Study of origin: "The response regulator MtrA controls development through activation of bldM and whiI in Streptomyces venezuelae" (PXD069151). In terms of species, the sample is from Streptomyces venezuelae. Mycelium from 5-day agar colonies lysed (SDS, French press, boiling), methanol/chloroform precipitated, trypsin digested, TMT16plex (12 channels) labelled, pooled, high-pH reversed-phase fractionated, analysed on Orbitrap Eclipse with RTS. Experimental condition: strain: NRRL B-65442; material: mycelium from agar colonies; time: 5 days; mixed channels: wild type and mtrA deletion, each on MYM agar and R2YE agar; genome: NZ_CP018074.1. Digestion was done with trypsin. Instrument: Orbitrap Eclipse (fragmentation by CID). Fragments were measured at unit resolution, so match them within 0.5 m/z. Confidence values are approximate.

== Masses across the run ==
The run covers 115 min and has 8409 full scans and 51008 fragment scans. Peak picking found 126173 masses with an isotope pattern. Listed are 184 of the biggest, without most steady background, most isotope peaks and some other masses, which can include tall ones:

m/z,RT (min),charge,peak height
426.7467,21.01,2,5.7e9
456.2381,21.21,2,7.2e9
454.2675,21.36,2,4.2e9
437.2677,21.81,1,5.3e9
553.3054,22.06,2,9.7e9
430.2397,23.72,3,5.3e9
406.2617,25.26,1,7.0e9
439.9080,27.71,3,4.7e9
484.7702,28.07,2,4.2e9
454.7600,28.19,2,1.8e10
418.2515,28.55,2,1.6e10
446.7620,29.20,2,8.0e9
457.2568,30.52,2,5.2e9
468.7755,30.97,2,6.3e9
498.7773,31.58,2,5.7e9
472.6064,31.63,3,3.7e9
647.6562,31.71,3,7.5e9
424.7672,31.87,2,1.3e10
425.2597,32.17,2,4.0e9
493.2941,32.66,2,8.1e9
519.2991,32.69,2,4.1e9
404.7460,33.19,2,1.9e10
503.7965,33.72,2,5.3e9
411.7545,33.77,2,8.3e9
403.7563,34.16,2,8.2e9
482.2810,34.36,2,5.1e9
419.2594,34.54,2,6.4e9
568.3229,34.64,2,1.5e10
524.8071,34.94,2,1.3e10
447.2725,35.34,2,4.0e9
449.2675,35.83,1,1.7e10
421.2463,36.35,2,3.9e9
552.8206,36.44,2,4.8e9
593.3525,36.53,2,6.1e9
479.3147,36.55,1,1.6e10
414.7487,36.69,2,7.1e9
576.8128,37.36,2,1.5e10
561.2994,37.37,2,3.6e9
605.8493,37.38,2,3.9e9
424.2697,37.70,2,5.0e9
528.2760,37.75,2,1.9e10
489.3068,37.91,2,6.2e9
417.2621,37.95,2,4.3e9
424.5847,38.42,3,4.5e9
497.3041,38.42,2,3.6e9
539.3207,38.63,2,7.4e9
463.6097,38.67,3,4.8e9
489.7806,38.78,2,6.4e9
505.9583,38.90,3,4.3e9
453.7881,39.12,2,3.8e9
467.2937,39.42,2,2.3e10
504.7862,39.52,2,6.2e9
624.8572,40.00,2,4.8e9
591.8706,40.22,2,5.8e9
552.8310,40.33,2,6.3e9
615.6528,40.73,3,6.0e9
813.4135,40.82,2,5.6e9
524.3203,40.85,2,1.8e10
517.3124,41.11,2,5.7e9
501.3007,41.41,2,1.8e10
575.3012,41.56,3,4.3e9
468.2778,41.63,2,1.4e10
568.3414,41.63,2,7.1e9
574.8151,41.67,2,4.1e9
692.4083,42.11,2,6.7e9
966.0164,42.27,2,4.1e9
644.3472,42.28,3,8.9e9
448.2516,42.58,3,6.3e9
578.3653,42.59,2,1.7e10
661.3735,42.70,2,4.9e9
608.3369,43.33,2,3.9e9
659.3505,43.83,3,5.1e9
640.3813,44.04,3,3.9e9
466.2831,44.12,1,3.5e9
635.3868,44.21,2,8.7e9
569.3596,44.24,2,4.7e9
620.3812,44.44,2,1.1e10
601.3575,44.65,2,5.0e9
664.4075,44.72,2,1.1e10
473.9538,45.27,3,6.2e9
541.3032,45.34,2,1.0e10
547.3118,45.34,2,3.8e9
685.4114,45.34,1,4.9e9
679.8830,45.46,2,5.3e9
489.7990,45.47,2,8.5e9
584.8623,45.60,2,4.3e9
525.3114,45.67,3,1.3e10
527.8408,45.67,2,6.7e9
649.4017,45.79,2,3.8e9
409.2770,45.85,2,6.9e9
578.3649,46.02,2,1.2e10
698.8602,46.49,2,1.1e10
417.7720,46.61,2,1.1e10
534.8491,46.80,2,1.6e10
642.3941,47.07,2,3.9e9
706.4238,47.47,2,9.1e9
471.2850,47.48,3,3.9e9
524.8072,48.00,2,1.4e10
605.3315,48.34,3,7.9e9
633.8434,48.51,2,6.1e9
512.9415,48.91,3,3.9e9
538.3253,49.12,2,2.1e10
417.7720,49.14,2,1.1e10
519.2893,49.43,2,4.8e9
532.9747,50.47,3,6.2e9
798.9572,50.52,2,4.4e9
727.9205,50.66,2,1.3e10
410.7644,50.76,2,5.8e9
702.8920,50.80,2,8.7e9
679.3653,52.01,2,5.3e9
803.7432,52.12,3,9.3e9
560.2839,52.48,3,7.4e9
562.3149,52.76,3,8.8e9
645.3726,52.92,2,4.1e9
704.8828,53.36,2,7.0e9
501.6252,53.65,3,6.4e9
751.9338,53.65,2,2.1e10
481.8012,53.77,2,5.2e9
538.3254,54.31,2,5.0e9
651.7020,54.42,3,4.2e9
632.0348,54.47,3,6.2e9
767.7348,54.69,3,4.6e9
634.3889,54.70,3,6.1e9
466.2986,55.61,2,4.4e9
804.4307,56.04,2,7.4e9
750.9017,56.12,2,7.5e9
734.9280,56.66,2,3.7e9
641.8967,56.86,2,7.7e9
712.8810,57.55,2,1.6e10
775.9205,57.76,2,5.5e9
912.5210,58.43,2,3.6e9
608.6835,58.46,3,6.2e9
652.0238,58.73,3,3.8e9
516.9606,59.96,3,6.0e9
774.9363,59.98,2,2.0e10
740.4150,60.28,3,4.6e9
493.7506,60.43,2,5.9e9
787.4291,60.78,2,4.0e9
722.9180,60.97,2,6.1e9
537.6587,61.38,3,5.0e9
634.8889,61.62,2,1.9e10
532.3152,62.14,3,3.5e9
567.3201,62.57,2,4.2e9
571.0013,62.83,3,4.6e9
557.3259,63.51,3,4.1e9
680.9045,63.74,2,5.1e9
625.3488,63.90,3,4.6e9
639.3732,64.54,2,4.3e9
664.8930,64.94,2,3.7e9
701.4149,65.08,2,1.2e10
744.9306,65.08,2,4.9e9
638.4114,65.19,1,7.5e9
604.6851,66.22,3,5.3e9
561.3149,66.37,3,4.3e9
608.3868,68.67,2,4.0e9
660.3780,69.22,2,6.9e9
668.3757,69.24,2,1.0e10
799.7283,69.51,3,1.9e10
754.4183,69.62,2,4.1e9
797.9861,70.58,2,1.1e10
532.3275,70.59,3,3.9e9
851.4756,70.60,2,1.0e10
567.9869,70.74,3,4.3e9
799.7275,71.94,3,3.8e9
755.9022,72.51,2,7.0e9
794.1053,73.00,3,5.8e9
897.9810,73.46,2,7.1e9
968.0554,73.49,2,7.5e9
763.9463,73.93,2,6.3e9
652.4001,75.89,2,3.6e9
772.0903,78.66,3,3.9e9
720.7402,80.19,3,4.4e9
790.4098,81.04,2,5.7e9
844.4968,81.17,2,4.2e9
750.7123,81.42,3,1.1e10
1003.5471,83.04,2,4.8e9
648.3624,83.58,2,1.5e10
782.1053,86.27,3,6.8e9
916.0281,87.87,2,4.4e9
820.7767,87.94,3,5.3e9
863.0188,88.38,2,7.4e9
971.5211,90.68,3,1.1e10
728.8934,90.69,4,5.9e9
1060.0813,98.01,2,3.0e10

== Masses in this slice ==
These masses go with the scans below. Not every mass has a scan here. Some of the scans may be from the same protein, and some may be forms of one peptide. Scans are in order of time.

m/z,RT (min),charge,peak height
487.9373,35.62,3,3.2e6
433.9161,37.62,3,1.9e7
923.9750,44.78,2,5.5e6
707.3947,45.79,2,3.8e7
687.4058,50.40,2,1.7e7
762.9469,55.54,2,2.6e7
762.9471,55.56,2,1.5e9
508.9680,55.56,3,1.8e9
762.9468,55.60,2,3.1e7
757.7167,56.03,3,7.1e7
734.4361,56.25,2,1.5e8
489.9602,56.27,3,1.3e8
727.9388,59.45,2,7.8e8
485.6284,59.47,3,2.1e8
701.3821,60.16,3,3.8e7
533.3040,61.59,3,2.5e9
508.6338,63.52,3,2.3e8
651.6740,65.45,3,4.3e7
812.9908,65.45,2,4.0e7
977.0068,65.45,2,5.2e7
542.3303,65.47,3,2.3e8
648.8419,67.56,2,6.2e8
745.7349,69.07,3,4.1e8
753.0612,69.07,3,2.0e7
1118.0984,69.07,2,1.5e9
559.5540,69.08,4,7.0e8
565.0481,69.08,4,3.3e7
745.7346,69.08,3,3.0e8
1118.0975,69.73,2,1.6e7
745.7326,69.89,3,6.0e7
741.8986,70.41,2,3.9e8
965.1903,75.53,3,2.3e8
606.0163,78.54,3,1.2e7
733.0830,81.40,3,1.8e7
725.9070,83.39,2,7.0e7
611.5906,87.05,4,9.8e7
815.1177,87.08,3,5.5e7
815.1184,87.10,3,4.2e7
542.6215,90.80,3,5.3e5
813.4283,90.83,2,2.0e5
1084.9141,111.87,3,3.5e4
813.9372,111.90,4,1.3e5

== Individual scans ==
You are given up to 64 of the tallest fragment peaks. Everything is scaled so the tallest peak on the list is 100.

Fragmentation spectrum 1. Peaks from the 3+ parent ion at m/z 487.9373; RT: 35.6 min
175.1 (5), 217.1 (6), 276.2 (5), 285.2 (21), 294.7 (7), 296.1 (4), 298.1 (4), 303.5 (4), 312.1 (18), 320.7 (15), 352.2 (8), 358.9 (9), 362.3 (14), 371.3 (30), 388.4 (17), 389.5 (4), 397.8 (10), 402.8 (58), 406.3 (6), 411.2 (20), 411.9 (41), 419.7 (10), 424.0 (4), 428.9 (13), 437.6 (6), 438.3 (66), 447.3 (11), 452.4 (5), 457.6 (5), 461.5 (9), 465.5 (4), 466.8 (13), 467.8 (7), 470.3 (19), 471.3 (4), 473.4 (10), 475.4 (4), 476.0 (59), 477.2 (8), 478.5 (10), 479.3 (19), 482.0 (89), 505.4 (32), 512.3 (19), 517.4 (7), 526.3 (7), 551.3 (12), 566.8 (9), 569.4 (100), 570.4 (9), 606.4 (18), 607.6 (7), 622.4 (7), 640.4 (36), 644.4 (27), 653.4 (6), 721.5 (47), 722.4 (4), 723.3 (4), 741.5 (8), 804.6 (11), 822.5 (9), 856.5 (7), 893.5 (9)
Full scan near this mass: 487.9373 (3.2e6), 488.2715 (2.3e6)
Ions assigned:
* 175.1 = y1
* 411.2 = y3
* 512.3 = y4
* 569.4 = y5
* 285.2 = y5²⁺
* 640.4 = y6
* 320.7 = y6²⁺
* 741.5 = y7
* 371.3 = y7²⁺
* 856.5 = y8
* 428.9 = y8²⁺
* 479.3 = y9²⁺
* 406.3 = b1
* 505.4 = b2
* 606.4 = b3
* 721.5 = b4
* 822.5 = b5
* 411.9 = b5²⁺
* 893.5 = b6
* 447.3 = b6²⁺
* 476.0 = b7²⁺
* 526.3 = b8²⁺
* 644.4 = b10²⁺
* 551.3 = y5-H2O
* 622.4 = y6-H2O
* 362.3 = y7-H2O²⁺
* 419.7 = y8-H2O²⁺
* 470.3 = y9-H2O²⁺
* 402.8 = b5-H2O²⁺
* 438.3 = b6-H2O²⁺
* 466.8 = b7-H2O²⁺
* 517.4 = b8-H2O²⁺
* 482.0 = precursor-H2O³⁺
* 570.4 = y5 iso1
* 607.6 = b3 iso1
* 722.4 = b4 iso1
Suggested sequence: (tmtpro)-TVTDTAGTVHR
Reliability: 0.99

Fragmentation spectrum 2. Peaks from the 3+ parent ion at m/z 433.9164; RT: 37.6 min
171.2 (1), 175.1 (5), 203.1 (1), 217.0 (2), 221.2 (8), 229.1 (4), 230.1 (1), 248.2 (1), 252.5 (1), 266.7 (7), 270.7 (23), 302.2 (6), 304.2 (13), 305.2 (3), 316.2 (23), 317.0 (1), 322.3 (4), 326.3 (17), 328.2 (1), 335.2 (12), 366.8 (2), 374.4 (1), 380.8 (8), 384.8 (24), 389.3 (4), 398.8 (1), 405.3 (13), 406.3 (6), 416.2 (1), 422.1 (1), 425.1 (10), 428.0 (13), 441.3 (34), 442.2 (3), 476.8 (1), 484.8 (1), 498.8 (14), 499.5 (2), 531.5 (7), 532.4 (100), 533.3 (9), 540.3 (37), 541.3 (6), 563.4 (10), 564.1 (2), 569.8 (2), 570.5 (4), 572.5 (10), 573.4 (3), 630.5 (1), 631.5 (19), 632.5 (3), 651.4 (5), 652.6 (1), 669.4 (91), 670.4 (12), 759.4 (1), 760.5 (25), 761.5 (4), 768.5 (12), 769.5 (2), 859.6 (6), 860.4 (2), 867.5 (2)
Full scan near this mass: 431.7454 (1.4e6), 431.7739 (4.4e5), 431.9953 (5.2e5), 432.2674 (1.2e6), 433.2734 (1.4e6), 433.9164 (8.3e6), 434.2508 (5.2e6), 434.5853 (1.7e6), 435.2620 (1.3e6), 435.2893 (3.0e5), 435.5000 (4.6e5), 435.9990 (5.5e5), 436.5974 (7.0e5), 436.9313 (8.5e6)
Ions assigned:
* 175.1 = y1
* 304.2 = y2
* 441.3 = y3
* 221.2 = y3²⁺
* 540.3 = y4
* 270.7 = y4²⁺
* 669.4 = y5
* 335.2 = y5²⁺
* 768.5 = y6
* 384.8 = y6²⁺
* 867.5 = y7
* 532.4 = b2
* 631.5 = b3
* 316.2 = b3²⁺
* 760.5 = b4
* 380.8 = b4²⁺
* 859.6 = b5
* 498.8 = b6²⁺
* 563.4 = b7²⁺
* 326.3 = y5-H2O²⁺
* 405.3 = a1
* 428.0 = precursor-H2O³⁺
* 442.2 = y3 iso1
* 533.3 = b2 iso1
* 541.3 = y4 iso1
* 632.5 = b3 iso1
* 670.4 = y5 iso1
* 761.5 = b4 iso1
* 769.5 = y6 iso1
* 860.4 = b5 iso1
Suggested sequence: (tmtpro)-QVVEVHER
Reliability: 0.99

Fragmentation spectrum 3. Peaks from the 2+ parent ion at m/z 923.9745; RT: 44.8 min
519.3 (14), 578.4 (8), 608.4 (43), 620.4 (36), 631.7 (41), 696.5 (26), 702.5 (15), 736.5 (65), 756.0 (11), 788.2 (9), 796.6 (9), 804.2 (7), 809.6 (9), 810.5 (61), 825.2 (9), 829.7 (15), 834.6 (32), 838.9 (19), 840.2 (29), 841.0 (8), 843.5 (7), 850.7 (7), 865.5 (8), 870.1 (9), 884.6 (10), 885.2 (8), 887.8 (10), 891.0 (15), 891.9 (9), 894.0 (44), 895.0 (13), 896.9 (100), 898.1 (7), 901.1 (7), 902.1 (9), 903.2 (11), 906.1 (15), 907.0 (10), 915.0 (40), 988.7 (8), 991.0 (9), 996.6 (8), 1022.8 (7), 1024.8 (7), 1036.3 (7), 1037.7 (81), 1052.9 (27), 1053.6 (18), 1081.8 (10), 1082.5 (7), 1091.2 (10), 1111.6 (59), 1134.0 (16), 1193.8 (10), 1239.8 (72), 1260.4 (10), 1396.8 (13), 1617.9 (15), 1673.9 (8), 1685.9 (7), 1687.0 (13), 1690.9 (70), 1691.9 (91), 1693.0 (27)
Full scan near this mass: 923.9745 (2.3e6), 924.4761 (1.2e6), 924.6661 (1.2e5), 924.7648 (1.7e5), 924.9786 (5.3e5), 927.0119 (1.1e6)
Ions assigned:
* 736.5 = y3
* 1037.7 = y5
* 519.3 = y5²⁺
* 1239.8 = y7
* 620.4 = y7²⁺
* 608.4 = b3
* 810.5 = b5
* 996.6 = b6
* 1111.6 = b7
* 1396.8 = b9
* 834.6 = y4-NH3
* 915.0 = precursor-H2O²⁺
Suggested sequence: (tmtpro)-STDSDWDREK(tmtpro)
Reliability: 0.95

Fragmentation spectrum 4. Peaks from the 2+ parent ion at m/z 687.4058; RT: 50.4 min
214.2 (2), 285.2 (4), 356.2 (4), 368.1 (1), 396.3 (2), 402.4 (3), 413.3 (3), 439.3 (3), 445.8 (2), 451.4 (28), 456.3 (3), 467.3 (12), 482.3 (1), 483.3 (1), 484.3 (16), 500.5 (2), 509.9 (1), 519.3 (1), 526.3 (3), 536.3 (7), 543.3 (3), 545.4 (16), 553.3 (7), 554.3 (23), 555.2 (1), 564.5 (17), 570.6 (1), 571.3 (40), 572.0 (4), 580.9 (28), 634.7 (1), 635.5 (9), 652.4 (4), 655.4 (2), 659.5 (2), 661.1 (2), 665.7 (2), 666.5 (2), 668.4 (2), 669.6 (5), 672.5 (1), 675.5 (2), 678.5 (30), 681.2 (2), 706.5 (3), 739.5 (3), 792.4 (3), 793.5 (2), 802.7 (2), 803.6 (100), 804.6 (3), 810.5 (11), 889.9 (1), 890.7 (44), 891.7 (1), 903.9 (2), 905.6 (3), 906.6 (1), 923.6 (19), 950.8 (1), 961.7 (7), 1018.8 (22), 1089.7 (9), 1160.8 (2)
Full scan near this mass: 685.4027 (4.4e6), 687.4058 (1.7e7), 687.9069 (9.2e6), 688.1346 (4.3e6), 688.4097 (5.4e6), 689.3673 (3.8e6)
Ions assigned:
* 451.4 = y1
* 564.5 = y2
* 635.5 = y3
* 706.5 = y4
* 803.6 = y5
* 890.7 = y6
* 445.8 = y6²⁺
* 961.7 = y7
* 1018.8 = y8
* 1089.7 = y9
* 545.4 = y9²⁺
* 1160.8 = y10
* 580.9 = y10²⁺
* 285.2 = b3
* 356.2 = b4
* 413.3 = b5
* 484.3 = b6
* 571.3 = b7
* 668.4 = b8
* 739.5 = b9
* 810.5 = b10
* 923.6 = b11
* 572.0 = y10-H2O²⁺
* 467.3 = b6-NH3
* 553.3 = b7-H2O
* 554.3 = b7-NH3
* 792.4 = b10-H2O
* 905.6 = b11-H2O
* 456.3 = a6
* 543.3 = a7
* 678.5 = precursor-H2O²⁺
* 555.2 = b7-NH3 iso1
* 804.6 = y5 iso1
* 891.7 = y6 iso1
Suggested sequence: NVAAGASPAALK(tmtpro)
Reliability: 0.99

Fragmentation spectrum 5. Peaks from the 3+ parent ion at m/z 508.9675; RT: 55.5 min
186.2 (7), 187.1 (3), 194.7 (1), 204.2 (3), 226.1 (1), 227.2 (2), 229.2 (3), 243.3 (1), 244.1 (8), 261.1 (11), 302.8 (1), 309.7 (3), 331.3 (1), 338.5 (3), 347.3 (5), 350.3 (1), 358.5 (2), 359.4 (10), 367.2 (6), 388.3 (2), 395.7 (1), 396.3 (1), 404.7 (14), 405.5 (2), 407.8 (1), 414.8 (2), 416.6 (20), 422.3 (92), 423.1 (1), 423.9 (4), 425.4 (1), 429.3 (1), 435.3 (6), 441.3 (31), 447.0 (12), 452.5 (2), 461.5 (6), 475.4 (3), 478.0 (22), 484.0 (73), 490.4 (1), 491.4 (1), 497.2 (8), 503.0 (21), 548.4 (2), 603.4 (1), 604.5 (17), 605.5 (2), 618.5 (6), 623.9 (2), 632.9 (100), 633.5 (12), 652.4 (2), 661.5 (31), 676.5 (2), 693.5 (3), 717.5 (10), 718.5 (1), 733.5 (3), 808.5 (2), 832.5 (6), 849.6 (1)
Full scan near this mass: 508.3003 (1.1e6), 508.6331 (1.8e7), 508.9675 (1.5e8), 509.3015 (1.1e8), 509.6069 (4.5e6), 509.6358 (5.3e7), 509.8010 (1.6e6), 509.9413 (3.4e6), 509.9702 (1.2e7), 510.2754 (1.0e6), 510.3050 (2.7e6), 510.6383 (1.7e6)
Ions assigned:
* 204.2 = y2
* 261.1 = y3
* 693.5 = y4
* 347.3 = y4²⁺
* 808.5 = y5
* 404.7 = y5²⁺
* 461.5 = y6²⁺
* 475.4 = b2
* 604.5 = b3
* 717.5 = b4
* 359.4 = b4²⁺
* 832.5 = b5
* 416.6 = b5²⁺
* 632.9 = b6²⁺
* 661.5 = b7²⁺
* 186.2 = y2-H2O
* 244.1 = y3-NH3
* 652.4 = b7-H2O²⁺
* 503.0 = precursor-H2O³⁺
* 605.5 = b3 iso1
* 718.5 = b4 iso1
Suggested sequence: (tmtpro)-VAELDK(tmtpro)GQG
Reliability: 0.99

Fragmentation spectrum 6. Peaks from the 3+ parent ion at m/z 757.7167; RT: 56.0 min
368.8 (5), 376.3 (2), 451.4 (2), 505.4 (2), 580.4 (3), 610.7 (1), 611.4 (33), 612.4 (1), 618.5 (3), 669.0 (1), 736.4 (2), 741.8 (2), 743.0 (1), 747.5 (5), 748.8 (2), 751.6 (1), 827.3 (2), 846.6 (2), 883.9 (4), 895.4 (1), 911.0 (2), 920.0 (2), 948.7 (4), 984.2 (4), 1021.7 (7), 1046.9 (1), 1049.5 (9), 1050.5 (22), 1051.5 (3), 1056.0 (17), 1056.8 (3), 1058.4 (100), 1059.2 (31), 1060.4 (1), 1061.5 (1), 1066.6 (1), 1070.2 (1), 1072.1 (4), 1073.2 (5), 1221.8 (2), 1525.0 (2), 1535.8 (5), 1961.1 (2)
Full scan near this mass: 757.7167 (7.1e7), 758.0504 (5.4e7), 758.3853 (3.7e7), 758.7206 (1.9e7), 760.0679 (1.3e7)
Ions assigned:
* 451.4 = y1
* 580.4 = y2
* 368.8 = y3²⁺
* 611.4 = y7²⁺
* 827.3 = y11²⁺
* 883.9 = y12²⁺
* 948.7 = y13²⁺
* 376.3 = b1
* 505.4 = b2
* 618.5 = b3
* 747.5 = b4
* 1050.5 = b7
* 1535.8 = b11
* 1051.5 = b7 iso1
Suggested sequence: (tmtpro)-AEIESTDS(-h2o)DWDREK(tmtpro)
Reliability: 0.30
Alternative assignments: (tmtpro)-AEIESTDSD(-h2o)WDREK(tmtpro), 0.30; (tmtpro)-AEIESTDSDWD(-h2o)REK(tmtpro), 0.30
The site of the modification is ambiguous.

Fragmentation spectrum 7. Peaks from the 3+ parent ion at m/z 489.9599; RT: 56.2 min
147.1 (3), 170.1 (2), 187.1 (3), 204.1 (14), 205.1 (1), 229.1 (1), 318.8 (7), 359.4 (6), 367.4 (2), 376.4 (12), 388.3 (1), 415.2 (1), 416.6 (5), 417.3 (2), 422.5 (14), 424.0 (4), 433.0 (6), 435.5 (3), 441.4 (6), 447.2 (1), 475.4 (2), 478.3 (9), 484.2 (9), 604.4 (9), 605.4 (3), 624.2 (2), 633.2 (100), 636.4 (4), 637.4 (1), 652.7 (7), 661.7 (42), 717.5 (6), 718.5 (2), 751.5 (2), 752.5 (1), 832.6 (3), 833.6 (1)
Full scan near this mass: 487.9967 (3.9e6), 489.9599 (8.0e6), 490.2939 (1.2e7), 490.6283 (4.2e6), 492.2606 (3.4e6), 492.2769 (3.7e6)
Compared with scan 5, the neutral mass is about 57.02 Da lighter. The peaks in common include scan 5's b2, b3, b4, b4²⁺, b5, b6²⁺ and b7²⁺. Shifted by that mass, divided by the ion's charge: that scan's y2 to 147.1 (y1 here), y3 to 204.1 (y2 here), y4 to 636.4 (y3 here), y4²⁺ to 318.8 (y3²⁺ here), y5 to 751.5 (y4 here).
Ions assigned:
* 147.1 = y1
* 204.1 = y2
* 636.4 = y3
* 318.8 = y3²⁺
* 751.5 = y4
* 433.0 = y5²⁺
* 475.4 = b2
* 604.4 = b3
* 717.5 = b4
* 359.4 = b4²⁺
* 832.6 = b5
* 633.2 = b6²⁺
* 661.7 = b7²⁺
* 187.1 = y2-NH3
* 367.4 = y4-H2O²⁺
* 424.0 = y5-H2O²⁺
* 376.4 = y4²⁺ or a1
* 484.2 = precursor-H2O³⁺
* 605.4 = b3 iso1
* 637.4 = y3 iso1
* 718.5 = b4 iso1
* 752.5 = y4 iso1
* 833.6 = b5 iso1
Suggested sequence: (tmtpro)-VAELDK(tmtpro)GQ
Reliability: 0.99

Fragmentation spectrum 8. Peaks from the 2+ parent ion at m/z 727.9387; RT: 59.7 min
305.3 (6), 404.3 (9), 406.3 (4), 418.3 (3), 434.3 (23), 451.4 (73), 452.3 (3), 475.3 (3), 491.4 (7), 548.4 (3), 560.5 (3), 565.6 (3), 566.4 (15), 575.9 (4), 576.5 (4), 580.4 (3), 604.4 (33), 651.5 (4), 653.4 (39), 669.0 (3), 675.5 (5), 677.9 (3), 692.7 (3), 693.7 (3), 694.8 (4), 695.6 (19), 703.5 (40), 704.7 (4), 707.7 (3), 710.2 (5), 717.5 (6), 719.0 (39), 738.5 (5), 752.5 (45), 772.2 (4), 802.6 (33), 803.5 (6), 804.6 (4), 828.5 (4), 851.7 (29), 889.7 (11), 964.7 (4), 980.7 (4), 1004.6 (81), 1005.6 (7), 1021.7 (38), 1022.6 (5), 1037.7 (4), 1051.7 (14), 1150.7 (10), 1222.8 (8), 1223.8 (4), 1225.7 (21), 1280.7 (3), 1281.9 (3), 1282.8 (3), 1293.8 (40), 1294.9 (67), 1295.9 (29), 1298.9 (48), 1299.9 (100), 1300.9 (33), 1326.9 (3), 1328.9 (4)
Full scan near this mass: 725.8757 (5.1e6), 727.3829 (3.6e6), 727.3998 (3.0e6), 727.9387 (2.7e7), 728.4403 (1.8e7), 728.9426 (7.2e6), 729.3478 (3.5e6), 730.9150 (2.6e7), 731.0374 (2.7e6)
Ions assigned:
* 451.4 = y1
* 566.4 = y2
* 653.4 = y3
* 752.5 = y4
* 851.7 = y5
* 964.7 = y6
* 1021.7 = y7
* 434.3 = b1
* 491.4 = b2
* 604.4 = b3
* 703.5 = b4
* 802.6 = b5
* 889.7 = b6
* 1004.6 = b7
* 548.4 = y2-H2O
* 406.3 = a1
* 576.5 = a3
* 675.5 = a4
* 719.0 = precursor-H2O²⁺
* 452.3 = y1 iso1
* 704.7 = b4 iso1
* 803.5 = b5 iso1
* 1005.6 = b7 iso1
* 1022.6 = y7 iso1
Suggested sequence: (tmtpro)-EGLVVSDK(tmtpro)
Reliability: 0.99

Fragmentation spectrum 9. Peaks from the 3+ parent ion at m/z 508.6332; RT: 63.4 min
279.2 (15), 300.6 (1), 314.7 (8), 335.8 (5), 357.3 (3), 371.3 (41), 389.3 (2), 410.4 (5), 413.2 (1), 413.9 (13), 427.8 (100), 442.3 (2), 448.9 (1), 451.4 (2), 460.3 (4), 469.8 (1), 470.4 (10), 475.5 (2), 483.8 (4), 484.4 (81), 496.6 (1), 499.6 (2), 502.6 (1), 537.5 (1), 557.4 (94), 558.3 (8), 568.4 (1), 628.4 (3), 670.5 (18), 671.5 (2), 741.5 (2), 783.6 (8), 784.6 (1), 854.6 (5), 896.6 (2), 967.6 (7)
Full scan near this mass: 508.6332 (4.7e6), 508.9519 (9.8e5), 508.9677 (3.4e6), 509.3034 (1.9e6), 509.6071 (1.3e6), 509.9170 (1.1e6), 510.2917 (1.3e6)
Ions assigned:
* 389.3 = y3
* 460.3 = y4
* 557.4 = y5
* 279.2 = y5²⁺
* 670.5 = y6
* 335.8 = y6²⁺
* 783.6 = y7
* 896.6 = y8
* 628.4 = b3
* 314.7 = b3²⁺
* 741.5 = b4
* 854.6 = b5
* 427.8 = b5²⁺
* 967.6 = b6
* 484.4 = b6²⁺
* 371.3 = b4²⁺ or y3-H2O
* 558.3 = y5 iso1
* 671.5 = y6 iso1
* 784.6 = y7 iso1
Suggested sequence: (tmtpro)-HGELLLPAVDR
Reliability: 0.99

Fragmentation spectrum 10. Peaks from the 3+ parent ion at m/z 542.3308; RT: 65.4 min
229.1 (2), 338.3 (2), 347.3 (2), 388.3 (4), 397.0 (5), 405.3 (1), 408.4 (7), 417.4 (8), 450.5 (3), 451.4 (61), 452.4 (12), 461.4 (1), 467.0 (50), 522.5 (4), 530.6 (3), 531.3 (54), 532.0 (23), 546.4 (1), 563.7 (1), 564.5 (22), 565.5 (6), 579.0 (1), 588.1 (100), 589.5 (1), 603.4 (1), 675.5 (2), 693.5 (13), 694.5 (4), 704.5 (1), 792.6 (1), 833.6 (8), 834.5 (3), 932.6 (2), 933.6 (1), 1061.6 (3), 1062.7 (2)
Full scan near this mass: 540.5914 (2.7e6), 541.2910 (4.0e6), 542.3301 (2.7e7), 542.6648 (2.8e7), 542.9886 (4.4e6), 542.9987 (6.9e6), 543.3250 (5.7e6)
Ions assigned:
* 451.4 = y1
* 564.5 = y2
* 693.5 = y3
* 792.6 = y4
* 397.0 = y4²⁺
* 461.4 = b2
* 704.5 = b5
* 833.6 = b6
* 417.4 = b6²⁺
* 932.6 = b7
* 467.0 = b7²⁺
* 1061.6 = b8
* 531.3 = b8²⁺
* 588.1 = b9²⁺
* 675.5 = y3-H2O
* 408.4 = b6-H2O²⁺
* 522.5 = b8-H2O²⁺
* 452.4 = y1 iso1
* 565.5 = y2 iso1
* 694.5 = y3 iso1
* 834.5 = b6 iso1
* 933.6 = b7 iso1
* 1062.7 = b8 iso1
Suggested sequence: (tmtpro)-VGAATEVELK(tmtpro)
Reliability: 0.99

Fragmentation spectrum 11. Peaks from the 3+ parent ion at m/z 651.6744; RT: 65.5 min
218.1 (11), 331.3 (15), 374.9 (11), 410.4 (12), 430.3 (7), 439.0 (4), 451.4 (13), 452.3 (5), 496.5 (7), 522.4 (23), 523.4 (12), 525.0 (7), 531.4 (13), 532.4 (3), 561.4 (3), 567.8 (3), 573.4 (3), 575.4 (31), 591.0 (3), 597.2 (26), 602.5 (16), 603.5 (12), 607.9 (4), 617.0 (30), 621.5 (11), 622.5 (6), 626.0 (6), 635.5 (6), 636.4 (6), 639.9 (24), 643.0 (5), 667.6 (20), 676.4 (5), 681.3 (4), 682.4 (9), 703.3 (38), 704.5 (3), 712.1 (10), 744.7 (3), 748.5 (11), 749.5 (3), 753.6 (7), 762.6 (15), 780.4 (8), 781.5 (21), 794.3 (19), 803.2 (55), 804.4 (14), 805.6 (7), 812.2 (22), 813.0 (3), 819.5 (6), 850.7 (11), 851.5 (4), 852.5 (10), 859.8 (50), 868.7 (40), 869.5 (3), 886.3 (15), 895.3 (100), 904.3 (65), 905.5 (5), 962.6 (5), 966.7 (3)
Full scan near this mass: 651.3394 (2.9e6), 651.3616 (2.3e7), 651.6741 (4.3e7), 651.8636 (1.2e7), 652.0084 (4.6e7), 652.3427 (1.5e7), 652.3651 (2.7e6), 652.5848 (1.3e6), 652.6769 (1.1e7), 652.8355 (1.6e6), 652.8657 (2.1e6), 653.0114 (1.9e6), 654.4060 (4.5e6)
Ions assigned:
* 218.1 = y2
* 331.3 = y3
* 430.3 = y4
* 531.4 = y5
* 602.5 = y6
* 703.3 = y7
* 962.6 = y10
* 635.5 = b3
* 748.5 = b4
* 819.5 = b5
* 410.4 = b5²⁺
* 525.0 = b8²⁺
* 575.4 = b9²⁺
* 626.0 = b10²⁺
* 676.4 = b11²⁺
* 712.1 = b12²⁺
* 762.6 = b13²⁺
* 812.2 = b14²⁺
* 868.7 = b15²⁺
* 904.3 = b16²⁺
* 617.0 = b10-H2O²⁺
* 667.6 = b11-H2O²⁺
* 803.2 = b14-H2O²⁺
* 859.8 = b15-H2O²⁺
* 895.3 = b16-H2O²⁺
* 532.4 = y5 iso1
* 749.5 = b4 iso1
Suggested sequence: (tmtpro)-TNDIAGDGTTTATVLAQ
Reliability: 0.99

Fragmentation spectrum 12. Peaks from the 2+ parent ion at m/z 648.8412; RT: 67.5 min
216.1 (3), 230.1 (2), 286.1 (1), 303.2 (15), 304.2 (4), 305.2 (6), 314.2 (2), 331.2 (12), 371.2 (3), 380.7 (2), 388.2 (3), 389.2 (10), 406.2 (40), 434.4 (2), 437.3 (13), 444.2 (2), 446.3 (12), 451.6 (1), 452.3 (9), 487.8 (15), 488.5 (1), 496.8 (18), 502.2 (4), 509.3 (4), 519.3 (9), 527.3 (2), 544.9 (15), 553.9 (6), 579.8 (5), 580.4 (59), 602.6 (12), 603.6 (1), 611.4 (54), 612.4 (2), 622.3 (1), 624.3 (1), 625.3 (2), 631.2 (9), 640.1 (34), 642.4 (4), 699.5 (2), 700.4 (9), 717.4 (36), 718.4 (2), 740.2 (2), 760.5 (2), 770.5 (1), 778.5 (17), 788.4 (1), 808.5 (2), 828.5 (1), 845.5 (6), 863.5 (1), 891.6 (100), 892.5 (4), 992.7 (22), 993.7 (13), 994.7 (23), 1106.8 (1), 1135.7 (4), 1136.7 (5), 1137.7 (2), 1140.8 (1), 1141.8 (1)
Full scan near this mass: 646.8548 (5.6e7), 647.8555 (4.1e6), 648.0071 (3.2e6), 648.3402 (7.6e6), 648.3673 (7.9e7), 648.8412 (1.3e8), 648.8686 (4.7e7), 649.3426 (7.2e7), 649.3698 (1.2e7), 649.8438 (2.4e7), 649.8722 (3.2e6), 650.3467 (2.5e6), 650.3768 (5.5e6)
Ions assigned:
* 305.2 = y3
* 406.2 = y4
* 519.3 = y5
* 717.4 = y7
* 845.5 = y9
* 452.3 = b1
* 509.3 = b2
* 580.4 = b3
* 778.5 = b5
* 891.6 = b6
* 992.7 = b7
* 388.2 = y4-H2O
* 389.2 = y4-NH3
* 502.2 = y5-NH3
* 700.4 = y7-NH3
* 760.5 = b5-H2O
* 640.1 = precursor-H2O²⁺
* 718.4 = y7 iso1
* 892.5 = b6 iso1
* 993.7 = b7 iso1
Suggested sequence: (tmtpro)-FGAPTITNDG
Reliability: 0.99

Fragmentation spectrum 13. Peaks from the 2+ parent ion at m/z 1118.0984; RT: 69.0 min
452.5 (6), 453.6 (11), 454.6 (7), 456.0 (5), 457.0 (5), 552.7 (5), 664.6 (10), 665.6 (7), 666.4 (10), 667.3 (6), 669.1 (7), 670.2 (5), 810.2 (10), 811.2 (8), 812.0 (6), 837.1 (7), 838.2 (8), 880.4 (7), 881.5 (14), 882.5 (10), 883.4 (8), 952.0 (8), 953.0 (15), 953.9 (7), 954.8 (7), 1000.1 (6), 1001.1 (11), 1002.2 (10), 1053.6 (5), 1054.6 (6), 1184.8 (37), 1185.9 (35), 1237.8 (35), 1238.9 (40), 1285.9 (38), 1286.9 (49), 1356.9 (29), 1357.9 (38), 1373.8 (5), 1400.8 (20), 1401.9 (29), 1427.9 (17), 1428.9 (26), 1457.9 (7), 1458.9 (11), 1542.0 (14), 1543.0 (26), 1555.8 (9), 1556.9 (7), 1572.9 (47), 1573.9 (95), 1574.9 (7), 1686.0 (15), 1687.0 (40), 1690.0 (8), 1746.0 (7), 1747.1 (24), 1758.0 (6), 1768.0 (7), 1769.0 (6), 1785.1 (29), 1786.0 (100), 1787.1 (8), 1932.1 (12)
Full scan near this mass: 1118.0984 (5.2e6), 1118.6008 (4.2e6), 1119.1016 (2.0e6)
Ions assigned:
* 1184.8 = y8
* 1285.9 = y9
* 1356.9 = y10
* 1427.9 = y11
* 1542.0 = y12
* 1746.0 = y14
* 1237.8 = b10
* 1400.8 = b11
* 1457.9 = b12
* 1572.9 = b13
* 1686.0 = b14
* 1785.1 = b15
* 1555.8 = b13-NH3
* 1768.0 = b15-NH3
* 1556.9 = b13-NH3 iso1
* 1769.0 = b15-NH3 iso1
Suggested sequence: (tmtpro)-GQGFNAATGEYGDLVK(tmtpro)
Reliability: 0.99

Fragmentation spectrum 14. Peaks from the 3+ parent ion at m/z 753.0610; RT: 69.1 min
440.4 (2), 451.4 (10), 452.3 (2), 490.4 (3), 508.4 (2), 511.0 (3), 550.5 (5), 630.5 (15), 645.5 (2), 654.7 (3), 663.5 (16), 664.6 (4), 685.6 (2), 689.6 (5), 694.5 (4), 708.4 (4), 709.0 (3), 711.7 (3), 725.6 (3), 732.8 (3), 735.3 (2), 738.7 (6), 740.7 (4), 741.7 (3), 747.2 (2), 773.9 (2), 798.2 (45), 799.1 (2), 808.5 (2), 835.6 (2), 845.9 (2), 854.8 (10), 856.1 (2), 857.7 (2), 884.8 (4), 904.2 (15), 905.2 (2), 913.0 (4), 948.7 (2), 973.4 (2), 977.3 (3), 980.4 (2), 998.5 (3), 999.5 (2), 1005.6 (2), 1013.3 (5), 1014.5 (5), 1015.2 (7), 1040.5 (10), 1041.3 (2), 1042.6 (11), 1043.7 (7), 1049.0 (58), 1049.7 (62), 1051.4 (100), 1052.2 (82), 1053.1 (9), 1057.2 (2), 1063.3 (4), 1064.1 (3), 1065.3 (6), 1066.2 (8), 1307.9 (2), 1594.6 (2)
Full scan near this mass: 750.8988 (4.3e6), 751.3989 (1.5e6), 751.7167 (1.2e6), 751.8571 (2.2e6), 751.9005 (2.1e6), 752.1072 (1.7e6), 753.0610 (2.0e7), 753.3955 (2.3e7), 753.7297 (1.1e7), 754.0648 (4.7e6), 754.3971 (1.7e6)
Ions assigned:
* 451.4 = y1
* 550.5 = y2
* 663.5 = y3
* 835.6 = y5
* 998.5 = y6
* 654.7 = y9²⁺
* 725.6 = y11²⁺
* 856.1 = y13²⁺
* 884.8 = y14²⁺
* 490.4 = b2
* 694.5 = b4
* 808.5 = b5
* 1051.4 = b8
* 630.5 = b10²⁺
* 740.7 = b12²⁺
* 798.2 = b13²⁺
* 854.8 = b14²⁺
* 904.2 = b15²⁺
* 747.2 = precursor-H2O³⁺
* 452.3 = y1 iso1
* 664.6 = y3 iso1
* 999.5 = y6 iso1
Suggested sequence: (tmtpro)-GQGFNAATGEYGDLVK(tmtpro) and a sodium ion in place of a proton (+21.982 Da), position not fixed by the fragments
Reliability: 0.90

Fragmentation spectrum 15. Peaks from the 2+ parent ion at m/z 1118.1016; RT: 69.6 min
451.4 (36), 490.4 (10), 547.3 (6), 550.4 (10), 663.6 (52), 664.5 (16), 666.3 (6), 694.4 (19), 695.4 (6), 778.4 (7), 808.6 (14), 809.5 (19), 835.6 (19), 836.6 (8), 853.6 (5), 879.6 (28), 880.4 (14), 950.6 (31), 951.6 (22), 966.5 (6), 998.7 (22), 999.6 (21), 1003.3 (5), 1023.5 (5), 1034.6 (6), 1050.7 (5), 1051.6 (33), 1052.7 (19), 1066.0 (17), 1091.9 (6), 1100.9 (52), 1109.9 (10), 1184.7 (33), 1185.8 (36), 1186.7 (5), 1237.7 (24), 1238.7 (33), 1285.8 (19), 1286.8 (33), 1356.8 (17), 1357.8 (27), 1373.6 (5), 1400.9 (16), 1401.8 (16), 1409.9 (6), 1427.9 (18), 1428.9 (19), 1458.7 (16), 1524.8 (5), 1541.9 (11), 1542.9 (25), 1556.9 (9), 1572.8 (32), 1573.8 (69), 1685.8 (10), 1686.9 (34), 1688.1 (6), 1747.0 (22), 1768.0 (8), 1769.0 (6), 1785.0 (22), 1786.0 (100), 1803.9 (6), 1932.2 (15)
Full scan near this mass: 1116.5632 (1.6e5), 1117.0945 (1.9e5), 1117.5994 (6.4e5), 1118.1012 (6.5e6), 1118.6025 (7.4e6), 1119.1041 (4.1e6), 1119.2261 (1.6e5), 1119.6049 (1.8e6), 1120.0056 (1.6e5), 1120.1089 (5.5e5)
The same precursor as scan 13. The peaks in common include that scan's b13, b14, b15, y8, y9, y10, y11 and y12.
Ions assigned:
* 451.4 = y1
* 550.4 = y2
* 663.6 = y3
* 835.6 = y5
* 998.7 = y6
* 1184.7 = y8
* 1285.8 = y9
* 1356.8 = y10
* 1427.9 = y11
* 1541.9 = y12
* 490.4 = b2
* 547.3 = b3
* 694.4 = b4
* 808.6 = b5
* 879.6 = b6
* 950.6 = b7
* 1051.6 = b8
* 1237.7 = b10
* 1400.9 = b11
* 1572.8 = b13
* 1685.8 = b14
* 1785.0 = b15
* 1409.9 = y11-H2O
* 1524.8 = y12-NH3
* 1034.6 = b8-NH3
* 1768.0 = b15-NH3
* 666.3 = a4
* 664.5 = y3 iso1
* 695.4 = b4 iso1
* 836.6 = y5 iso1
* 880.4 = b6 iso1
* 951.6 = b7 iso1
* 1052.7 = b8 iso1
* 1401.8 = b11 iso1
* 1428.9 = y11 iso1
* 1769.0 = b15-NH3 iso1
Suggested sequence: (tmtpro)-GQGFNAATGEYGDLVK(tmtpro)
Reliability: 0.99

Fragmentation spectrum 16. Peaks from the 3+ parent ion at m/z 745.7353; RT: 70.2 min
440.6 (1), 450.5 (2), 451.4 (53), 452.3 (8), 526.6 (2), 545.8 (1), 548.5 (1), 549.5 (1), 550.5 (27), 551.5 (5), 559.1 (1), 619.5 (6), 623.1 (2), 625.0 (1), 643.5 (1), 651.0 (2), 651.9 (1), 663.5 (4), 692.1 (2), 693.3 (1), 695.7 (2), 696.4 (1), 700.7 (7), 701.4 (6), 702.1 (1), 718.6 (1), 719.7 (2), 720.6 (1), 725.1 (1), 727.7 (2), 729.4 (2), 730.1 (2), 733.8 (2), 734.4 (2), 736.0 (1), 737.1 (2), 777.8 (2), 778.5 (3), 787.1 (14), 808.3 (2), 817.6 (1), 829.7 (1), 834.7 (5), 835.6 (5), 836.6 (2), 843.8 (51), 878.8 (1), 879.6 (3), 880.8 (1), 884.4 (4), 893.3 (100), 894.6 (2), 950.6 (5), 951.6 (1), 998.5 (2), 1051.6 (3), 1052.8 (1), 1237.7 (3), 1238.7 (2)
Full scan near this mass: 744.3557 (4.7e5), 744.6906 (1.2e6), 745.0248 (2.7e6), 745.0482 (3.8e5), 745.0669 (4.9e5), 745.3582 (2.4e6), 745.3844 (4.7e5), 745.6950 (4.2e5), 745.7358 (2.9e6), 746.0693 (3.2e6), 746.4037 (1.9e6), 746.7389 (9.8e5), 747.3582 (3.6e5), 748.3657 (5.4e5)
The same neutral mass as scan 15, at another charge. Shared peaks include that scan's b6, b7, b8, b10, y1, y2, y3 and y5.
Ions assigned:
* 451.4 = y1
* 550.5 = y2
* 663.5 = y3
* 778.5 = y4
* 835.6 = y5
* 879.6 = b6
* 950.6 = b7
* 1051.6 = b8
* 1237.7 = b10
* 619.5 = b10²⁺
* 729.4 = b12²⁺
* 787.1 = b13²⁺
* 843.8 = b14²⁺
* 893.3 = b15²⁺
* 834.7 = b14-H2O²⁺
* 452.3 = y1 iso1
* 551.5 = y2 iso1
* 836.6 = y5 iso1
* 880.8 = b6 iso1
* 951.6 = b7 iso1
* 1052.8 = b8 iso1
* 1238.7 = b10 iso1
Suggested sequence: (tmtpro)-GQGFNAATGEYGDLVK(tmtpro)
Reliability: 0.99

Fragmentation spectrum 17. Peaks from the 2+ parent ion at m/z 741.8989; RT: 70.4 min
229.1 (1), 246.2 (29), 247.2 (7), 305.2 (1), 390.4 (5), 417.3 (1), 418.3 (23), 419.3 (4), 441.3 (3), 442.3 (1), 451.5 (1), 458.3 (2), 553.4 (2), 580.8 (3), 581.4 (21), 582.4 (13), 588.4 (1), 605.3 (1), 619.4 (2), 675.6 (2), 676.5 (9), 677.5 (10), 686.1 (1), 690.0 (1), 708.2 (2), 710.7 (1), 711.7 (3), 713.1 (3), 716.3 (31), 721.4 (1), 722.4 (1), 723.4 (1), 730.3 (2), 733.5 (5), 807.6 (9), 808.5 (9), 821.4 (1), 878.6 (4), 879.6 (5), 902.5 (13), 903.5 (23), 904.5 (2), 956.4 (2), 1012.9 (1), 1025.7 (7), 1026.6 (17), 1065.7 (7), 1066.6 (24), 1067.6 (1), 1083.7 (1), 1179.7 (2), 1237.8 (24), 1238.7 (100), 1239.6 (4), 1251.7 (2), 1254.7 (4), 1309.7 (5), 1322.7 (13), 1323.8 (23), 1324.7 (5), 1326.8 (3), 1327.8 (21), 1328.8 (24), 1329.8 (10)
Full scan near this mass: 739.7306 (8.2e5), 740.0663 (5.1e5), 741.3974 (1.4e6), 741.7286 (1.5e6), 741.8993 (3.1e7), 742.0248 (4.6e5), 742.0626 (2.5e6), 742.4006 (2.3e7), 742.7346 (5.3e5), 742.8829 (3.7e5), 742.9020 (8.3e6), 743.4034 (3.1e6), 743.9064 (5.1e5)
Ions assigned:
* 246.2 = y2
* 458.3 = y4
* 676.5 = y6
* 902.5 = y8
* 1065.7 = y9
* 418.3 = b1
* 581.4 = b2
* 807.6 = b4
* 878.6 = b5
* 1025.7 = b6
* 1237.8 = b8
* 441.3 = y4-NH3
* 390.4 = a1
* 553.4 = a2
* 419.3 = b1 iso1
Suggested sequence: (tmtpro)-LYPEAFPDAR
Reliability: 0.99

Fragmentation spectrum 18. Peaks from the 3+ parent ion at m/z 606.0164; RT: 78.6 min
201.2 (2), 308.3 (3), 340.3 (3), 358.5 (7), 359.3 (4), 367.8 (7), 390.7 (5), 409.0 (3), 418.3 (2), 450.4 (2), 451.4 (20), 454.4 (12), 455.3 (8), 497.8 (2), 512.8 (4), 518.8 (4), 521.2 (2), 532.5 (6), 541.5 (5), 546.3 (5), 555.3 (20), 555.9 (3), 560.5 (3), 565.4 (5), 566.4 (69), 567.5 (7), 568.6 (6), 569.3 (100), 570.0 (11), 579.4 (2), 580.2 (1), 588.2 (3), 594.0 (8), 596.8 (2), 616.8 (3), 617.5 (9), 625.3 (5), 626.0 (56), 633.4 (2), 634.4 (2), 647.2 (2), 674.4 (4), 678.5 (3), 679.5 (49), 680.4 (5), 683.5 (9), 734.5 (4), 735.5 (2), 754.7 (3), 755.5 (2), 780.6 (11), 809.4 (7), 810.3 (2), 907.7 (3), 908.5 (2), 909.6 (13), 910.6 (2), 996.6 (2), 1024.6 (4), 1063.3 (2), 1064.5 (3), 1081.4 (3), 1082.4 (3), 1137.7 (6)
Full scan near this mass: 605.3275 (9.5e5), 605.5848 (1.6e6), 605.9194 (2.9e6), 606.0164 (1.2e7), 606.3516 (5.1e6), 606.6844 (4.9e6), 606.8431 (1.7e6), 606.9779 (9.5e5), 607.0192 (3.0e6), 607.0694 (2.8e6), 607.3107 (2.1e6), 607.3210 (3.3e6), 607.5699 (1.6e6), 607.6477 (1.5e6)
Ions assigned:
* 451.4 = y1
* 566.4 = y2
* 679.5 = y3
* 340.3 = y3²⁺
* 907.7 = y5
* 454.4 = y5²⁺
* 518.8 = y6²⁺
* 418.3 = b1
* 546.3 = b2
* 617.5 = b3
* 780.6 = b4
* 909.6 = b5
* 1024.6 = b6
* 512.8 = b6²⁺
* 1137.7 = b7
* 569.3 = b7²⁺
* 626.0 = b8²⁺
* 683.5 = b9²⁺
* 674.4 = b9-H2O²⁺
* 567.5 = y2 iso1
* 680.4 = y3 iso1
* 908.5 = y5 iso1
* 910.6 = b5 iso1
Suggested sequence: (tmtpro)-LQAYEDLLDK(tmtpro)
Reliability: 0.50
Alternative assignments: (tmtpro)-IQAYEDLLDK(tmtpro), 0.50
The I/L forms fit the peaks equally well.

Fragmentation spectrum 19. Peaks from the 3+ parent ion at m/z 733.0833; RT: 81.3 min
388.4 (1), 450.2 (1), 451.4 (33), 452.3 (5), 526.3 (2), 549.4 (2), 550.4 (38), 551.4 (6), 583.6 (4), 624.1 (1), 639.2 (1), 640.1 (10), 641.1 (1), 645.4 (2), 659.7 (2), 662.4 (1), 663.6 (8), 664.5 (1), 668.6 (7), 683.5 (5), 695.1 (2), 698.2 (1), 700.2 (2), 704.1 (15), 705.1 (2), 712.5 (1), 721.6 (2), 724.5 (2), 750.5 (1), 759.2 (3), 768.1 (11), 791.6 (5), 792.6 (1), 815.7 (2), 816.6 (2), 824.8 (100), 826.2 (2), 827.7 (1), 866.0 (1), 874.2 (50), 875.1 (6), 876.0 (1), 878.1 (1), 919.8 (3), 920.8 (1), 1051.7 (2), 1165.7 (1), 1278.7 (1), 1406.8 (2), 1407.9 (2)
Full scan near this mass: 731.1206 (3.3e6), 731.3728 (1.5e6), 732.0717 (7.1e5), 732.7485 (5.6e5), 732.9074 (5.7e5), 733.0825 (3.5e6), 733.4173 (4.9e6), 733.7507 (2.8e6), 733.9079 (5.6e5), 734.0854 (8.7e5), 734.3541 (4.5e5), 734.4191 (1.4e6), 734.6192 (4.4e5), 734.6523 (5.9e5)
Ions assigned:
* 451.4 = y1
* 550.4 = y2
* 663.6 = y3
* 791.6 = y4
* 919.8 = y6
* 1165.7 = b7
* 583.6 = b7²⁺
* 1278.7 = b8
* 640.1 = b8²⁺
* 668.6 = b9²⁺
* 1406.8 = b10
* 704.1 = b10²⁺
* 768.1 = b11²⁺
* 824.8 = b12²⁺
* 874.2 = b13²⁺
* 695.1 = b10-H2O²⁺
* 759.2 = b11-H2O²⁺
* 815.7 = b12-H2O²⁺
* 452.3 = y1 iso1
* 551.4 = y2 iso1
* 664.5 = y3 iso1
* 792.6 = y4 iso1
* 920.8 = y6 iso1
* 1407.9 = b10 iso1
Suggested sequence: (tmtpro)-IEDPYENLGAQLVK(tmtpro)
Reliability: 0.99

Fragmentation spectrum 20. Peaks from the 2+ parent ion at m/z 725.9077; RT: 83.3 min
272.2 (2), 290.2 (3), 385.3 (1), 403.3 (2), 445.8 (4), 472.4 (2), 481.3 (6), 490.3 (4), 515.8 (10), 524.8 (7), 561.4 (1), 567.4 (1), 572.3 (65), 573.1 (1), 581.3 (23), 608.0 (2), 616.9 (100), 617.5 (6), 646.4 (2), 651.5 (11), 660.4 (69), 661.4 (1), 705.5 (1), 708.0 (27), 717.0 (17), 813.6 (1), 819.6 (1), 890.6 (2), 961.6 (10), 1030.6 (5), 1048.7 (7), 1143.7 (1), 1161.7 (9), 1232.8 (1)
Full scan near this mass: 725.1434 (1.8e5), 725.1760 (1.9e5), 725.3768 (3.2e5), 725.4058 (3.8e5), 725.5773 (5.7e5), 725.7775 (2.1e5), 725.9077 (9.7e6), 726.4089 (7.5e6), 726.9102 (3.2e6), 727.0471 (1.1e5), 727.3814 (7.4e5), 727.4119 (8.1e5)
Ions assigned:
* 290.2 = y3
* 403.3 = y4
* 490.3 = y5
* 890.6 = b6
* 961.6 = b7
* 1048.7 = b8
* 1161.7 = b9
* 1232.8 = b10
* 272.2 = y3-H2O
* 385.3 = y4-H2O
* 472.4 = y5-H2O
* 1030.6 = b8-H2O
* 1143.7 = b9-H2O
* 717.0 = precursor-H2O²⁺
Suggested sequence: (tmtpro)-SALENAASIASL
Reliability: 0.90

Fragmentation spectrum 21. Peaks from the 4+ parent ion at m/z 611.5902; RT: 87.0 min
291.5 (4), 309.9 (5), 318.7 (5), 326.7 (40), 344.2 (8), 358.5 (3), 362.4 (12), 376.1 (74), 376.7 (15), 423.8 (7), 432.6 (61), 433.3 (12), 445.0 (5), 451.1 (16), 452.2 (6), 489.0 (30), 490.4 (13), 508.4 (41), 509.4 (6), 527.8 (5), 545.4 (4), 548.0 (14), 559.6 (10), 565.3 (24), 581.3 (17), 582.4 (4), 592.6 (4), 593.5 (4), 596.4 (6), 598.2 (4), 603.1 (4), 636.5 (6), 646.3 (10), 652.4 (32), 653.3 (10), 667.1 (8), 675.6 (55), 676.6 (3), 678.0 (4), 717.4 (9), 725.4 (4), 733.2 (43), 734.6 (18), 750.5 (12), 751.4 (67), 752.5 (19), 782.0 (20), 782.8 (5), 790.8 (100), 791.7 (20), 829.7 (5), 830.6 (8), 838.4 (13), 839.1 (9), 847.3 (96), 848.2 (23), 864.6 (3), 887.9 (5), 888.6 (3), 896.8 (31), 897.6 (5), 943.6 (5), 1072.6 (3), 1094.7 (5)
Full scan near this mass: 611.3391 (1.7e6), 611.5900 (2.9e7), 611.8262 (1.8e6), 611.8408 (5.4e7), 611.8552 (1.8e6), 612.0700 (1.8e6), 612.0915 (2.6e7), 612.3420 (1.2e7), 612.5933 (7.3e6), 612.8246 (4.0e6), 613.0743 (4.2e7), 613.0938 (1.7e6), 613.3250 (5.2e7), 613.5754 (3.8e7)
Ions assigned:
* 508.4 = y2
* 636.5 = y3
* 750.5 = y4
* 489.0 = y6²⁺
* 545.4 = y7²⁺
* 675.6 = y9²⁺
* 733.2 = y10²⁺
* 847.3 = y12²⁺
* 896.8 = y13²⁺
* 581.3 = b2
* 652.4 = b3
* 326.7 = b3²⁺
* 751.4 = b4
* 864.6 = b5
* 1094.7 = b7
* 548.0 = b7²⁺
* 596.4 = b8²⁺
* 678.0 = b9²⁺
* 734.6 = b10²⁺
* 433.3 = y1-H2O
* 725.4 = b10-H2O²⁺
* 490.4 = y2-H2O or b6²⁺
* 790.8 = y11²⁺ or b11²⁺
* 509.4 = y2 iso1
* 582.4 = b2 iso1
* 653.3 = b3 iso1
* 752.5 = b4 iso1
Suggested sequence: (tmtpro)-M(ox)EAVLDDPYILINQGK(tmtpro)
Reliability: 0.99

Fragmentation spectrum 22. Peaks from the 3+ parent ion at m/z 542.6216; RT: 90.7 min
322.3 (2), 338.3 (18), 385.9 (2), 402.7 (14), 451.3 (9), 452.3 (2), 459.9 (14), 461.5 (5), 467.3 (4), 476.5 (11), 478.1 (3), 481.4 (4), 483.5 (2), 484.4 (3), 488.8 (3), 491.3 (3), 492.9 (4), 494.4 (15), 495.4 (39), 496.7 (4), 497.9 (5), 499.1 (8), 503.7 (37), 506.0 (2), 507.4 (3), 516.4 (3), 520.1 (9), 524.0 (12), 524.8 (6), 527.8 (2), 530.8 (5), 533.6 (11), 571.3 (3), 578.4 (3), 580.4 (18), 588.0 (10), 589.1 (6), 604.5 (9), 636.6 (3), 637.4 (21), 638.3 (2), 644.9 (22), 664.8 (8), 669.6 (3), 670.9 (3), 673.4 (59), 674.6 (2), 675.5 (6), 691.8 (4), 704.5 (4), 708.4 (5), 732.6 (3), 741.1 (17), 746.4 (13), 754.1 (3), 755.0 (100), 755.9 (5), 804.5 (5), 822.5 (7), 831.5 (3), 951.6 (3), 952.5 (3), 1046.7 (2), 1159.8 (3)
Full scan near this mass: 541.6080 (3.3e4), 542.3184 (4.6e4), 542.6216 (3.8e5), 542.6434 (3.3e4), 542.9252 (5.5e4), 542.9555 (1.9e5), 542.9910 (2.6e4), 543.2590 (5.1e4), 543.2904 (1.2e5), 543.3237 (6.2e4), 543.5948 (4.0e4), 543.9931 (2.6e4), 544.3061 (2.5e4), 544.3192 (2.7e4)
Ions assigned:
* 338.3 = y3
* 580.4 = y5
* 637.4 = y6
* 708.4 = y7
* 822.5 = y8
* 951.6 = y9
* 491.3 = b1
* 604.5 = b2
* 675.5 = b3
* 459.9 = b5²⁺
* 495.4 = b6²⁺
* 1046.7 = b7
* 524.0 = b7²⁺
* 1159.8 = b8
* 644.9 = b9²⁺
* 673.4 = b10²⁺
* 755.0 = b11²⁺
* 638.3 = y6 iso1
Suggested sequence: (tmtpro)-WIAENAGLEGYV
Reliability: 0.90

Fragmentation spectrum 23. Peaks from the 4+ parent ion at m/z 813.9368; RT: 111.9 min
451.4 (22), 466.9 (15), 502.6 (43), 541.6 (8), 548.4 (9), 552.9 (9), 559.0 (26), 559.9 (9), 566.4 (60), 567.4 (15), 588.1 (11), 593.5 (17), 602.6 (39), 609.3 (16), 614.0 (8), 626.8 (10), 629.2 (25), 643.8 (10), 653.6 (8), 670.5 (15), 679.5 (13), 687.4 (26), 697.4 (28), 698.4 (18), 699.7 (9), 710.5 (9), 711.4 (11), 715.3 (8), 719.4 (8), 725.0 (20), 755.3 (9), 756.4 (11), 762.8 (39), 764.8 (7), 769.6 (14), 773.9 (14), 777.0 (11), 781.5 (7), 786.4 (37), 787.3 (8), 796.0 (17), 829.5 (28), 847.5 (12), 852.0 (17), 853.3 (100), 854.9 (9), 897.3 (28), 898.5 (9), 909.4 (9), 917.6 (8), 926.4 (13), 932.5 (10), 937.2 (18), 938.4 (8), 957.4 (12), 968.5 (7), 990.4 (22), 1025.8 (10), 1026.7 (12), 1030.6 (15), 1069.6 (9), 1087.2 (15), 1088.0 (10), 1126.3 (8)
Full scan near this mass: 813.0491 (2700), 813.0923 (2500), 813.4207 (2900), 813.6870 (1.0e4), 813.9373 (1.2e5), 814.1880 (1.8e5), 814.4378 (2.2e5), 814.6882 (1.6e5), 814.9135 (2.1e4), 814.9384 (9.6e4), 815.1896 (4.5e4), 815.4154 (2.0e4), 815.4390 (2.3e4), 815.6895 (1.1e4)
Ions assigned:
* 451.4 = y1
* 566.4 = y2
* 697.4 = y3
* 968.5 = y6
* 541.6 = y7²⁺
* 990.4 = y15²⁺
* 1025.8 = y16²⁺
* 932.5 = b7
* 502.6 = b8²⁺
* 937.2 = b16²⁺
* 602.6 = b10²⁺ or b3-H2O
* 567.4 = y2 iso1
Suggested sequence: (tmtpro)-SDIAAVAALSAQDQQVGELIAEAMDK(tmtpro)
Reliability: 0.90

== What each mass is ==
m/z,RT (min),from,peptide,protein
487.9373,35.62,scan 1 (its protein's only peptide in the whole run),(tmtpro)-TVTDTAGTVHR,trxB (rests on one peptide)
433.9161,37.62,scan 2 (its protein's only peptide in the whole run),(tmtpro)-QVVEVHER,GNAT family N-acetyltransferase (A0A5P2B208) (rests on one peptide)
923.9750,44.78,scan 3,(tmtpro)-STDSDWDREK(tmtpro),groL
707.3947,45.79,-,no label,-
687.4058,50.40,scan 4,NVAAGASPAALK(tmtpro),groL
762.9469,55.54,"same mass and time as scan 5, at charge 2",(tmtpro)-VAELDK(tmtpro)GQG,groL
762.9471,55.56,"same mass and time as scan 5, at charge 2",(tmtpro)-VAELDK(tmtpro)GQG,groL
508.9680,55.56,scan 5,(tmtpro)-VAELDK(tmtpro)GQG,groL
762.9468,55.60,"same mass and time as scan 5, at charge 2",(tmtpro)-VAELDK(tmtpro)GQG,groL
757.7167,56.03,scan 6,(tmtpro)-AEIESTDS(-h2o)DWDREK(tmtpro) (site uncertain),groL
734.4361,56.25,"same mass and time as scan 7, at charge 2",(tmtpro)-VAELDK(tmtpro)GQ,groL
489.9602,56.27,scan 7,(tmtpro)-VAELDK(tmtpro)GQ,groL
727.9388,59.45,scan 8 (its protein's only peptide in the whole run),(tmtpro)-EGLVVSDK(tmtpro),rpsQ (rests on one peptide)
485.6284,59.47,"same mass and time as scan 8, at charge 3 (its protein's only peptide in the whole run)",(tmtpro)-EGLVVSDK(tmtpro),rpsQ (rests on one peptide)
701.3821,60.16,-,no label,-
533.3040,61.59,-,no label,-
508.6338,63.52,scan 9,(tmtpro)-HGELLLPAVDR,tsaB
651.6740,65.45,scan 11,(tmtpro)-TNDIAGDGTTTATVLAQ,groL
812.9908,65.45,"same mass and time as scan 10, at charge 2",(tmtpro)-VGAATEVELK(tmtpro),groL
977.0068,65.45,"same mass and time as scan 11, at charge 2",(tmtpro)-TNDIAGDGTTTATVLAQ,groL
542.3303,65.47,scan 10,(tmtpro)-VGAATEVELK(tmtpro),groL
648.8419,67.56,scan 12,(tmtpro)-FGAPTITNDG,groL
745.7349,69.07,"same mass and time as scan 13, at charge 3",(tmtpro)-GQGFNAATGEYGDLVK(tmtpro),groL
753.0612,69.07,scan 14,"(tmtpro)-GQGFNAATGEYGDLVK(tmtpro) and a sodium ion in place of a proton (+21.982 Da), position not fixed by the fragments",groL
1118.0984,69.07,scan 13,(tmtpro)-GQGFNAATGEYGDLVK(tmtpro),groL
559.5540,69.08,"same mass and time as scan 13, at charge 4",(tmtpro)-GQGFNAATGEYGDLVK(tmtpro),groL
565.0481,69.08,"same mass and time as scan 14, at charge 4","(tmtpro)-GQGFNAATGEYGDLVK(tmtpro), carrying a sodium ion in place of a proton (+21.982 Da) at an undetermined site",groL
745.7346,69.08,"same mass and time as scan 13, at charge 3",(tmtpro)-GQGFNAATGEYGDLVK(tmtpro),groL
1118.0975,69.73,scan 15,(tmtpro)-GQGFNAATGEYGDLVK(tmtpro),groL
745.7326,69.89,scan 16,(tmtpro)-GQGFNAATGEYGDLVK(tmtpro),groL
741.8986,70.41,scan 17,(tmtpro)-LYPEAFPDAR,tsaB
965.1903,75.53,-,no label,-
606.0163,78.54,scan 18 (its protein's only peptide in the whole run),(tmtpro)-LQAYEDLLDK(tmtpro) (I or L uncertain),Aldo/keto reductase (A0A5P2D4A3) (rests on one peptide)
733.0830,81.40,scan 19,(tmtpro)-IEDPYENLGAQLVK(tmtpro),groL
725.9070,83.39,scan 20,(tmtpro)-SALENAASIASL,groL
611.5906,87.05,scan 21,(tmtpro)-M(ox)EAVLDDPYILINQGK(tmtpro),groL
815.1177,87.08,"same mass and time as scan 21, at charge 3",(tmtpro)-M(ox)EAVLDDPYILINQGK(tmtpro),groL
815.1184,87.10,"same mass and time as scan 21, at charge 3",(tmtpro)-M(ox)EAVLDDPYILINQGK(tmtpro),groL
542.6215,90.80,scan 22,(tmtpro)-WIAENAGLEGYV,groL
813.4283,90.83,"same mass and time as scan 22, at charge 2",(tmtpro)-WIAENAGLEGYV,groL
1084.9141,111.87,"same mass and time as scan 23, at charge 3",(tmtpro)-SDIAAVAALSAQDQQVGELIAEAMDK(tmtpro),groL
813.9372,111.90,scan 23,(tmtpro)-SDIAAVAALSAQDQQVGELIAEAMDK(tmtpro),groL

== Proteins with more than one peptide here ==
- Scans 3, 4, 5, 6, 7, 10, 11, 12, 13, 14, 15, 16, 19, 20, 21, 22 and 23: 14 peptides of Chaperonin GroEL (groL, A0A5P2ART4). These scans cover residues 43-52, 61-74, 80-96, 105-116, 141-166, 209-224, 351-364, 381-390, 453-464, 469-490 and 502-513 of its 542 residues.
- Scans 9 and 17: 2 peptides of tRNA (Adenosine(37)-N6)-threonylcarbamoyltransferase complex dimerization subunit type 1 TsaB (tsaB, A0A5P2AQ75). These scans cover residues 35-45 and 159-168 of its 218 residues.